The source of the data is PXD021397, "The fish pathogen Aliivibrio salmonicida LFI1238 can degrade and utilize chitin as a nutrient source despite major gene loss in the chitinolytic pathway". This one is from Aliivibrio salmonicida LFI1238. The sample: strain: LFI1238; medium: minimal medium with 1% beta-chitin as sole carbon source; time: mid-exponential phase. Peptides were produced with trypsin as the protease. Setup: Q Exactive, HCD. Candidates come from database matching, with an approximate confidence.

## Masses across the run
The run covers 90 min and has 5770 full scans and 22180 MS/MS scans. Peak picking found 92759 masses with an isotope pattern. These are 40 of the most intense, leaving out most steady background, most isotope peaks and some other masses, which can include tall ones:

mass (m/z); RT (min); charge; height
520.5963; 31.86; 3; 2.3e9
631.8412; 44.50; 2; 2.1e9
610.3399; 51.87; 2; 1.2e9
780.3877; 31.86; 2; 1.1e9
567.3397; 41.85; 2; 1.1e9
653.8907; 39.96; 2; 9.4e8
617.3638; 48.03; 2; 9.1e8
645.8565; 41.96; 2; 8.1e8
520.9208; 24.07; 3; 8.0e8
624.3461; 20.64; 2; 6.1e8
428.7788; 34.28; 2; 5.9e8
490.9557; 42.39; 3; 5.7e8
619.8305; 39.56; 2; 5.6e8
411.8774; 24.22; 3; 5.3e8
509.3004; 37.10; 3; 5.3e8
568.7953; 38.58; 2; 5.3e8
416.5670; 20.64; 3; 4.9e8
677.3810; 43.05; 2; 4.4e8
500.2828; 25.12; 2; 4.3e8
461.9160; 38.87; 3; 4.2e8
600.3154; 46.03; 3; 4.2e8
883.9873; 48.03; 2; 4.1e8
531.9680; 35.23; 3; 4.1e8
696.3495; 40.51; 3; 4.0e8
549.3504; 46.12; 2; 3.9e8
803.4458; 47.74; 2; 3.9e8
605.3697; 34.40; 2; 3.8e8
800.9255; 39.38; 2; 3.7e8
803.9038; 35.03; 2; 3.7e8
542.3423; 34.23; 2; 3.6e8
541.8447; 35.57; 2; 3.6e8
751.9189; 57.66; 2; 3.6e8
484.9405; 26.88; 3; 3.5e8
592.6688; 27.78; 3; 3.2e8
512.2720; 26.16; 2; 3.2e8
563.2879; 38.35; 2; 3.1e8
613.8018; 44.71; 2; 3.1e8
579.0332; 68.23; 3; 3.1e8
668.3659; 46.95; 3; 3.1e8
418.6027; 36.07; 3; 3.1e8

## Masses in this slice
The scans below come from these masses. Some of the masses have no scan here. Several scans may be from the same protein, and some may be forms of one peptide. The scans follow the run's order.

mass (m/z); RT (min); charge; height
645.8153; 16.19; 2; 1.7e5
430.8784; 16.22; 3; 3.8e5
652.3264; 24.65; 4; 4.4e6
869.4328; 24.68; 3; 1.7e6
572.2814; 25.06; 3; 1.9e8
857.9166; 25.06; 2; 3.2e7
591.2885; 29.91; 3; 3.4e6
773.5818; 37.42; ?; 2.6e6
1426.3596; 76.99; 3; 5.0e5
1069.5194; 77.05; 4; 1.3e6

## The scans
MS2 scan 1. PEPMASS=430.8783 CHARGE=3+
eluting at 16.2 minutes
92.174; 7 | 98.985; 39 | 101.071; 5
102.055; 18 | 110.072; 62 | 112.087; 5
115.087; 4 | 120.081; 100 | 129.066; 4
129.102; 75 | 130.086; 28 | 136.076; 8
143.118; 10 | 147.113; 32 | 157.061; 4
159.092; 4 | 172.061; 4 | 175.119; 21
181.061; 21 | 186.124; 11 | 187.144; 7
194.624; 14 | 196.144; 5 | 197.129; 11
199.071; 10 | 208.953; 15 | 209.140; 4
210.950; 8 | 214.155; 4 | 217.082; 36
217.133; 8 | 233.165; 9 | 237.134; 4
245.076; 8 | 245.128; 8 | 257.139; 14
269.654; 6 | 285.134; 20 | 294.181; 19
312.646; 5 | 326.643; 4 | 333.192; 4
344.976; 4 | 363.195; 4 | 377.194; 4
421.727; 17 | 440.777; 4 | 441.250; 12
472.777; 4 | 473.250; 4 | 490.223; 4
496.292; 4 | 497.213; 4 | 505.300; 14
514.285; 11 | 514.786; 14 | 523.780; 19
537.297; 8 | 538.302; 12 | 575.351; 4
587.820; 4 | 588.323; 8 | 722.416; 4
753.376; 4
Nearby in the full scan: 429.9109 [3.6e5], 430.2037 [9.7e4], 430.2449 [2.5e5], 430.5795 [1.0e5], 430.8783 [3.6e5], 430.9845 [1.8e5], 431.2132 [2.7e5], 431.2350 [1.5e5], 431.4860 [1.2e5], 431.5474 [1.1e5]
Interpreted peaks: 147.113 y1, 294.181 y2, 441.250 y3, 538.302 y4, 269.654 y4^2+, 523.780 y9^2+, 245.076 b2, 326.643 b6^2+, 129.102 y1-H2O, 130.086 y1-NH3, 497.213 b5-H2O, 490.223 b9-H2O^2+, 217.082 a2, 217.133 internal PF-CO, 245.128 internal PF, 102.055 immonium E, 110.072 immonium H, 112.087 immonium R-NH3, 120.081 immonium F
Proposed sequence: DEGGRHTPFFK - 99%

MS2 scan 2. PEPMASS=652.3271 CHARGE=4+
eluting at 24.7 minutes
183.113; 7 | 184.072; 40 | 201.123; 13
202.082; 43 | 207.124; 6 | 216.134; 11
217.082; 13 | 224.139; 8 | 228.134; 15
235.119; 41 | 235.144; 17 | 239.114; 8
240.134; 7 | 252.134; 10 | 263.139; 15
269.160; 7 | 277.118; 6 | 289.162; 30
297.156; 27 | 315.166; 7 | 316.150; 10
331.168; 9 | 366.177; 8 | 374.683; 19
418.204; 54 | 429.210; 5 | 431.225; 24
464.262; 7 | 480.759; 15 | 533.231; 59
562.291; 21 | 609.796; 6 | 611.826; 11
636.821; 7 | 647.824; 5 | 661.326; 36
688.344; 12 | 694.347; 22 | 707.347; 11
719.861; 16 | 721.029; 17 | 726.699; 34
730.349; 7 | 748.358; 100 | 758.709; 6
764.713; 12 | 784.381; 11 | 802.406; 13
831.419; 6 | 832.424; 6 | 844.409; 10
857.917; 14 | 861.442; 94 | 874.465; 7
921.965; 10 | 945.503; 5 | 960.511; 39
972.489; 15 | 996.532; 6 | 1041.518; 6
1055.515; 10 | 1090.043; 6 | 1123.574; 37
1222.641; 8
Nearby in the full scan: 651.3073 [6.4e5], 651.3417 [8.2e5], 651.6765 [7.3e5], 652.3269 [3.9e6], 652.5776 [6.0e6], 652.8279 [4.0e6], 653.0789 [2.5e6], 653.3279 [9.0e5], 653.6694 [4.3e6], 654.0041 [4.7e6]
Interpreted peaks: 289.162 y3, 418.204 y4, 533.231 y5, 661.326 y6, 331.168 y6^2+, 748.358 y7, 374.683 y7^2+, 861.442 y8, 431.225 y8^2+, 960.511 y9, 480.759 y9^2+, 1123.574 y10, 562.291 y10^2+, 1222.641 y11, 611.826 y11^2+, 719.861 y13^2+, 784.381 y14^2+, 857.917 y15^2+, 921.965 y16^2+, 972.489 y17^2+, 694.347 y18^3+, 726.699 y19^3+, 764.713 y20^3+, 802.406 y21^3+, 831.419 y22^3+, 202.082 b2, 315.166 b3, 429.210 b4, 730.349 y7-H2O, 844.409 y8-NH3, 184.072 b2-H2O, 297.156 b3-H2O, 647.824 prec-H2O^4+, 183.113 internal SI-H2O, 201.123 internal SI, 207.124 internal PH-CO, 216.134 internal SK, 217.082 internal ES, 228.134 internal IN, 235.119 internal PH, 235.144 internal VY-CO, 239.114 internal HT, 263.139 internal VY, 277.118 internal FE, 316.150 internal SEV, 464.262 internal PHTK
Proposed sequence: [Carbamidomethyl]-GSINPHTKFESEVYVLSKDEGGR - 85% / something else - 15%

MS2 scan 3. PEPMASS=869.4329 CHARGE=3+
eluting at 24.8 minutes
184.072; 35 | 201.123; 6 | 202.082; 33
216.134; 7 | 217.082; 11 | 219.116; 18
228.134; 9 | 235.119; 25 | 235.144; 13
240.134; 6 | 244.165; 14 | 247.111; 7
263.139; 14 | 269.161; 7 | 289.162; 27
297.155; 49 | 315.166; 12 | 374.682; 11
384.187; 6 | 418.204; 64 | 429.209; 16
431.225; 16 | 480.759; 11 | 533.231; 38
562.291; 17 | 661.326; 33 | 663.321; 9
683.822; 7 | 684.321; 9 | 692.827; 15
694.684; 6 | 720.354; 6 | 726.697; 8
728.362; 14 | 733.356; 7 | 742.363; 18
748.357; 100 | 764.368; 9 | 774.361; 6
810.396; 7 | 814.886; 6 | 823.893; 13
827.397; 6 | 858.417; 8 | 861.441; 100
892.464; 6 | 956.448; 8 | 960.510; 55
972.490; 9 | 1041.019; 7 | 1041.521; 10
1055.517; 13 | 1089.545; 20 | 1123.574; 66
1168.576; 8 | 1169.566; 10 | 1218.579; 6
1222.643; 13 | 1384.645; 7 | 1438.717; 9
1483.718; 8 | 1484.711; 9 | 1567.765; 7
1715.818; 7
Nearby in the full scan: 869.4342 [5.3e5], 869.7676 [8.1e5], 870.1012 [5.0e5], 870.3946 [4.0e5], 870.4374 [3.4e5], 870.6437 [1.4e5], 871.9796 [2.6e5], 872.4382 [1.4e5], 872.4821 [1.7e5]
The same neutral mass as scan 2, at another charge and at about the same time. Shared peaks include scan 2's y8, y8^2+, y9, y9^2+, y10, y10^2+, y11 and y17^2+.
Interpreted peaks: 289.162 y3, 418.204 y4, 533.231 y5, 661.326 y6, 748.357 y7, 374.682 y7^2+, 861.441 y8, 431.225 y8^2+, 960.510 y9, 480.759 y9^2+, 1123.574 y10, 562.291 y10^2+, 1222.643 y11, 1438.717 y13, 1567.765 y14, 972.490 y17^2+, 1041.019 y18^2+, 1089.545 y19^2+, 202.082 b2, 315.166 b3, 429.209 b4, 663.321 b6, 764.368 b7, 892.464 b8, 1168.576 b10, 1384.645 b12, 692.827 b12^2+, 1483.718 b13, 742.363 b13^2+, 823.893 b14^2+, 184.072 b2-H2O, 297.155 b3-H2O, 683.822 b12-H2O^2+, 684.321 b12-NH3^2+, 733.356 b13-H2O^2+, 814.886 b14-H2O^2+, 201.123 internal SI, 216.134 internal SK, 217.082 internal ES, 228.134 internal IN, 235.119 internal PH, 235.144 internal VY-CO, 263.139 internal VY, 1041.521 y18^2+ isotope, 1484.711 b13 isotope
Proposed sequence: [Carbamidomethyl]-GSINPHTKFESEVYVLSKDEGGR - 75% / something else - 25%

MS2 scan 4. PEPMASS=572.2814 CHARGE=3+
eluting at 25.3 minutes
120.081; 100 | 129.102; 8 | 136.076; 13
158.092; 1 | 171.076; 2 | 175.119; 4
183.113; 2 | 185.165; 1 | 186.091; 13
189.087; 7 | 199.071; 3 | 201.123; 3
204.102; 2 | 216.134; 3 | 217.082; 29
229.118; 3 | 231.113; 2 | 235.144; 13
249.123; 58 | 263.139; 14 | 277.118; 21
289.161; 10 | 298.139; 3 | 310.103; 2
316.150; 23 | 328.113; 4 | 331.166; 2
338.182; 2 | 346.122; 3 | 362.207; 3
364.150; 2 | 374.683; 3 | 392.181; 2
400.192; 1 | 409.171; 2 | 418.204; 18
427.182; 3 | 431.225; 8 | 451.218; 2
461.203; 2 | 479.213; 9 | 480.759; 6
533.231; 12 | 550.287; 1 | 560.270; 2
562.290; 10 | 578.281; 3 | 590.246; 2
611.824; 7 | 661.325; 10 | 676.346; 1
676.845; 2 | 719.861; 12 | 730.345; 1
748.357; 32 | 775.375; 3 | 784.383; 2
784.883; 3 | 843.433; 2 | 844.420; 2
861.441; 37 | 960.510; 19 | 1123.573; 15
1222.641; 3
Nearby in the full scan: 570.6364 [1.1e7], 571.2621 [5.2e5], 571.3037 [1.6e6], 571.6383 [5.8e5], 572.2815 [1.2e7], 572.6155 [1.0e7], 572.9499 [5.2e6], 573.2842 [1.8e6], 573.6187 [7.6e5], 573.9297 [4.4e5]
Relative to scan 2, the neutral mass is about 891.46 Da lighter. The peaks in common include that scan's y9, y9^2+, y10, y10^2+, y11, y11^2+, y13^2+ and y14^2+.
Interpreted peaks: 175.119 y1, 289.161 y3, 418.204 y4, 533.231 y5, 661.325 y6, 331.166 y6^2+, 748.357 y7, 374.683 y7^2+, 861.441 y8, 431.225 y8^2+, 960.510 y9, 480.759 y9^2+, 1123.573 y10, 562.290 y10^2+, 1222.641 y11, 611.824 y11^2+, 676.346 y12^2+, 719.861 y13^2+, 784.383 y14^2+, 277.118 b2, 364.150 b3, 158.092 y1-NH3, 400.192 y4-H2O, 730.345 y7-H2O, 843.433 y8-H2O, 844.420 y8-NH3, 775.375 y14-H2O^2+, 249.123 a2, 183.113 internal LS-H2O, 189.087 internal ES-CO, 199.071 internal ES-H2O, 201.123 internal LS, 216.134 internal SK, 217.082 internal ES, 229.118 internal EV, 235.144 internal VY-CO, 263.139 internal VY, 298.139 internal SEV-H2O, 316.150 internal SEV, 328.113 internal ESE-H2O, 346.122 internal ESE, 362.207 internal VYV, 392.181 internal EVY, 479.213 internal SEVY, 120.081 immonium F, 136.076 immonium Y, 676.845 y12^2+ isotope, 784.883 y14^2+ isotope
Proposed sequence: FESEVYVLSKDEGGR - 99%

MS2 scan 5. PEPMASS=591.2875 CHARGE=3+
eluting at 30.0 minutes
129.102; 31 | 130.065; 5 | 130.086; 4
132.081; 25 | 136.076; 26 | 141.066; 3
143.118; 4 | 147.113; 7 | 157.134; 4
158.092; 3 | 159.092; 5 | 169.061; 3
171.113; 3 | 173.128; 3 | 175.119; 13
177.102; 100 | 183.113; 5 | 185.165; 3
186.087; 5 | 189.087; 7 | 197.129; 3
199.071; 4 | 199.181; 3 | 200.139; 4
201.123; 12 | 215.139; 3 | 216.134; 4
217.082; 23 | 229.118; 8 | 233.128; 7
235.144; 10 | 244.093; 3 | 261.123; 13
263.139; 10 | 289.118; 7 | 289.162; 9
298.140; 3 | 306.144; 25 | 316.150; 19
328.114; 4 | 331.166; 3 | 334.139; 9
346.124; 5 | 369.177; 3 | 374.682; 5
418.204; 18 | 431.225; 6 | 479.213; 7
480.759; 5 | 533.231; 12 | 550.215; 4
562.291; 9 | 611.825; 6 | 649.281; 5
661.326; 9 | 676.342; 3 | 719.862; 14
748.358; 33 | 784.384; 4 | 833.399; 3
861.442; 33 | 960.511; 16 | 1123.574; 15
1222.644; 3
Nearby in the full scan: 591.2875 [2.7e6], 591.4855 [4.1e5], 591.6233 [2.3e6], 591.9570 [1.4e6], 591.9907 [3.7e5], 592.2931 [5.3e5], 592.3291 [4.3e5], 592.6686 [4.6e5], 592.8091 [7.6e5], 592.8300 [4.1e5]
Relative to scan 4, this peptide measures about 57.02 Da heavier. The peaks in common include that scan's y9^2+, y10, y10^2+, y11, y11^2+, y12^2+, y13^2+ and y14^2+. Shifted by that mass: scan 4's b2 to 334.139.
Interpreted peaks: 175.119 y1, 289.162 y3, 418.204 y4, 533.231 y5, 661.326 y6, 331.166 y6^2+, 748.358 y7, 374.682 y7^2+, 861.442 y8, 431.225 y8^2+, 960.511 y9, 480.759 y9^2+, 1123.574 y10, 562.291 y10^2+, 1222.644 y11, 611.825 y11^2+, 676.342 y12^2+, 719.862 y13^2+, 784.384 y14^2+, 334.139 b2, 550.215 b4, 649.281 b5, 158.092 y1-NH3, 177.102 a1, 306.144 a2, 173.128 internal LS-CO, 183.113 internal LS-H2O, 189.087 internal ES-CO, 199.071 internal ES-H2O, 201.123 internal LS, 216.134 internal SK, 217.082 internal ES, 229.118 internal EV, 235.144 internal VY-CO, 244.093 internal EGG, 263.139 internal VY, 298.140 internal SEV-H2O, 316.150 internal SEV, 328.114 internal ESE-H2O, 346.124 internal ESE, 479.213 internal SEVY, 136.076 immonium Y
Proposed sequence: [Carbamidomethyl]-FESEVYVLSKDEGGR - 80% / something else - 20%

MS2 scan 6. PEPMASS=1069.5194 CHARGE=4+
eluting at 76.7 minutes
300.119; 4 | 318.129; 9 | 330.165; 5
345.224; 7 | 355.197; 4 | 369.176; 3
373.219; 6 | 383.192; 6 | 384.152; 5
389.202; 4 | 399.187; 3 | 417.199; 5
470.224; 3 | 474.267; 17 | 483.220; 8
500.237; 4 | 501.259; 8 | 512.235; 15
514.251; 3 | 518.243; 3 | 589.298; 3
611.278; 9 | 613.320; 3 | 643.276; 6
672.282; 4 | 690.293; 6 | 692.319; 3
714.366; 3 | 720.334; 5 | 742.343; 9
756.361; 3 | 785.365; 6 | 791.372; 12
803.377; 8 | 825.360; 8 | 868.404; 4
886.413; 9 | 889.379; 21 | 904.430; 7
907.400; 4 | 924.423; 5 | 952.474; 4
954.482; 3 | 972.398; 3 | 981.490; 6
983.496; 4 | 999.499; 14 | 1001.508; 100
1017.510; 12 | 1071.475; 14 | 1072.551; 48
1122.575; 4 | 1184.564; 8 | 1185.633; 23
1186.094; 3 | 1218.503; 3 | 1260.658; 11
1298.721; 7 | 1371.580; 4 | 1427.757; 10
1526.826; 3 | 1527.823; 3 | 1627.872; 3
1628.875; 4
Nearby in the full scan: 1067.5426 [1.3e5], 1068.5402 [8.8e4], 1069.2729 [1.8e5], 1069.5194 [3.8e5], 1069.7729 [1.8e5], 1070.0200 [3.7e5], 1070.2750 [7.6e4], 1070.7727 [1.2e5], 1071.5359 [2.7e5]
Interpreted peaks: 345.224 y3, 474.267 y4, 589.298 y5, 720.334 y6, 791.372 y7, 1001.508 y9, 501.259 y9^2+, 1072.551 y10, 1185.633 y11, 1298.721 y12, 1427.757 y13, 1526.826 y14, 1627.872 y15, 318.129 b3, 417.199 b4, 518.243 b5, 690.293 b7, 803.377 b8, 904.430 b9, 1017.510 b10, 983.496 y9-H2O, 300.119 b3-H2O, 399.187 b4-H2O, 500.237 b5-H2O, 672.282 b7-H2O, 785.365 b8-H2O, 886.413 b9-H2O, 999.499 b10-H2O, 389.202 a4, 330.165 internal DIT, 383.192 internal PEGV, 384.152 internal PGDN, 483.220 internal PGDNV, 512.235 internal PEGVE, 611.278 internal PGDNVQ, 643.276 internal PEGVEM, 1527.823 y14 isotope, 1628.875 y15 isotope
Proposed sequence: TTDVTGDITLPEGVEMVM[Oxidation]PGDNVQMTVELIAPIAMDEGLR isolated at M+1 - 30% / TTDVTGDITLPEGVEM[Oxidation]VMPGDNVQMTVELIAPIAMDEGLR isolated at M+1 - 25% / TTDVTGDITLPEGVEMVMPGDNVQM[Oxidation]TVELIAPIAMDEGLR isolated at M+1 - 20% / TTDVTGDITLPEGVEM[Oxidation]VMPGDN[Deamidated]VQMTVELIAPIAMDEGLR - 5% / something else - 20%

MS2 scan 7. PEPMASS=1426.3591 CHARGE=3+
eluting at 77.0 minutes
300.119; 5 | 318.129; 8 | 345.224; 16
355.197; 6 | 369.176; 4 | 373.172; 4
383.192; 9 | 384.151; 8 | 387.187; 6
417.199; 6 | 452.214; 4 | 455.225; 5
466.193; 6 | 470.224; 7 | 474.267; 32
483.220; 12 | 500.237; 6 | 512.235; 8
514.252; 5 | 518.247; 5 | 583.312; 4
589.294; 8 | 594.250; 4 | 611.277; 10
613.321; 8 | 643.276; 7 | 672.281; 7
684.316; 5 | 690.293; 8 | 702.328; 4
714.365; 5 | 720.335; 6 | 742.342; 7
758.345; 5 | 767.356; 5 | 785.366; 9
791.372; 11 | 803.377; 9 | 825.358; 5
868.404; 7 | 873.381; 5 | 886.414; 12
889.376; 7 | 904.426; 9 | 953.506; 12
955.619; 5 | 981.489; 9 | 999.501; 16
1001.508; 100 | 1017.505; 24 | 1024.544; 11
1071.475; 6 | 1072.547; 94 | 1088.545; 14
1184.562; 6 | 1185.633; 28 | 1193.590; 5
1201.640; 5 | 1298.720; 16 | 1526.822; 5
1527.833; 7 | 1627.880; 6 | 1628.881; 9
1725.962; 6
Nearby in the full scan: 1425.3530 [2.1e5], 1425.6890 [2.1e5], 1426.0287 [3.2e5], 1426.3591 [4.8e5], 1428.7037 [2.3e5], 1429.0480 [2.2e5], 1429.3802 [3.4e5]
Interpreted peaks: 345.224 y3, 474.267 y4, 589.294 y5, 720.335 y6, 791.372 y7, 1001.508 y9, 1072.547 y10, 1185.633 y11, 1298.720 y12, 1526.822 y14, 1627.880 y15, 318.129 b3, 417.199 b4, 518.247 b5, 690.293 b7, 803.377 b8, 904.426 b9, 1017.505 b10, 702.328 y6-H2O, 387.187 y7-H2O^2+, 300.119 b3-H2O, 500.237 b5-H2O, 672.281 b7-H2O, 785.366 b8-H2O, 886.414 b9-H2O, 999.501 b10-H2O, 373.172 internal DVTG, 383.192 internal PEGV, 384.151 internal PGDN, 483.220 internal PGDNV, 512.235 internal PEGVE, 611.277 internal PGDNVQ, 643.276 internal PEGVEM, 1527.833 y14 isotope, 1628.881 y15 isotope
Proposed sequence: TTDVTGDITLPEGVEMVMPGDNVQM[Oxidation]TVELIAPIAMDEGLR isolated at M+3 - 35% / TTDVTGDITLPEGVEMVM[Oxidation]PGDNVQMTVELIAPIAMDEGLR isolated at M+3 - 25% / TTDVTGDITLPEGVEM[Oxidation]VMPGDNVQMTVELIAPIAMDEGLR isolated at M+3 - 20% / TTDVTGDITLPEGVEM[Oxidation]VMPGDN[Deamidated]VQMTVELIAPIAMDEGLR isolated at M+2 - 5% / something else - 15%

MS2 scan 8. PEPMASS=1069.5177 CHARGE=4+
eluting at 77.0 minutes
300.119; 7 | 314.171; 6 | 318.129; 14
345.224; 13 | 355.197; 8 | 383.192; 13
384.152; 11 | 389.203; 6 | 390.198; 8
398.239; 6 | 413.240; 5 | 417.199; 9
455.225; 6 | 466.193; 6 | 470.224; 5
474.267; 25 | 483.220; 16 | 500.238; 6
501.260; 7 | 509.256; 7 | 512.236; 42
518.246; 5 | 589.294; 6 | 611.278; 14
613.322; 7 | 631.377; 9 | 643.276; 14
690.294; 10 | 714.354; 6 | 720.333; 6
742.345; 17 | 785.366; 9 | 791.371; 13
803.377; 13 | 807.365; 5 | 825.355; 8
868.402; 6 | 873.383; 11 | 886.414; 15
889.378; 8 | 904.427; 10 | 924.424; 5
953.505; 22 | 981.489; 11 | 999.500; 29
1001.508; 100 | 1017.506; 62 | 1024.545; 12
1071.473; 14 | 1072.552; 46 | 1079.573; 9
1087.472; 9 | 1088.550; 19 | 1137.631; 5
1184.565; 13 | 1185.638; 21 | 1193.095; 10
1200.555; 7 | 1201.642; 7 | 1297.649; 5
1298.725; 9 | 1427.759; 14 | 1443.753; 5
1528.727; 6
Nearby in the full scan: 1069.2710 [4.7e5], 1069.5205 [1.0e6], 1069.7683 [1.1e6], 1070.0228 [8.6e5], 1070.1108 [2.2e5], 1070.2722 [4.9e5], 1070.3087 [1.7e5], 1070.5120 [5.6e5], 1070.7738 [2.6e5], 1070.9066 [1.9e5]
Interpreted peaks: 345.224 y3, 474.267 y4, 589.294 y5, 720.333 y6, 791.371 y7, 1001.508 y9, 501.260 y9^2+, 1072.552 y10, 1185.638 y11, 1298.725 y12, 1427.759 y13, 1193.095 y22^2+, 318.129 b3, 417.199 b4, 518.246 b5, 690.294 b7, 803.377 b8, 904.427 b9, 1017.506 b10, 1528.727 b15, 300.119 b3-H2O, 500.238 b5-H2O, 785.366 b8-H2O, 886.414 b9-H2O, 999.500 b10-H2O, 389.203 a4, 383.192 internal PEGV, 384.152 internal PGDN, 483.220 internal PGDNV, 512.236 internal PEGVE, 611.278 internal PGDNVQ, 643.276 internal PEGVEM
Proposed sequence: TTDVTGDITLPEGVEMVMPGDNVQM[Oxidation]TVELIAPIAMDEGLR isolated at M+1 - 45% / TTDVTGDITLPEGVEMVMPGDN[Deamidated]VQM[Oxidation]TVELIAPIAMDEGLR - 15% / TTDVTGDITLPEGVEMVM[Oxidation]PGDNVQMTVELIAPIAMDEGLR isolated at M+1 - 10% / TTDVTGDITLPEGVEM[Oxidation]VMPGDNVQMTVELIAPIAMDEGLR isolated at M+1 - 10% / something else - 20%

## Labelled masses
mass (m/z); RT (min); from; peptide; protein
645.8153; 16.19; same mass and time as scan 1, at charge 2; DEGGRHTPFFK; tuf
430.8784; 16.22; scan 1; DEGGRHTPFFK; tuf
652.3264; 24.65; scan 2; [Carbamidomethyl]-GSINPHTKFESEVYVLSKDEGGR; tuf
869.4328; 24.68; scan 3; [Carbamidomethyl]-GSINPHTKFESEVYVLSKDEGGR (uncertain); tuf, if the peptide is right
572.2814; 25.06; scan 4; FESEVYVLSKDEGGR; tuf
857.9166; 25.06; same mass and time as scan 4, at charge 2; FESEVYVLSKDEGGR; tuf
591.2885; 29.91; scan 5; [Carbamidomethyl]-FESEVYVLSKDEGGR (uncertain); tuf, if the peptide is right
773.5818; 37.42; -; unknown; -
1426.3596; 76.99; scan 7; TTDVTGDITLPEGVEMVMPGDNVQM[Oxidation]TVELIAPIAMDEGLR isolated at M+3 (modification uncertain); tuf
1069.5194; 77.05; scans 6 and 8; TTDVTGDITLPEGVEMVMPGDNVQM[Oxidation]TVELIAPIAMDEGLR isolated at M+1 (only a guess); tuf, if the peptide is right

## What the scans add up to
- Scans 1, 2, 4, 6 and 7: 4 peptides of Elongation factor Tu (tuf, B6ENS0). These scans cover residues 297-325 and 335-374 of its 394 residues. Scans 3, 5 and 8 may belong here too.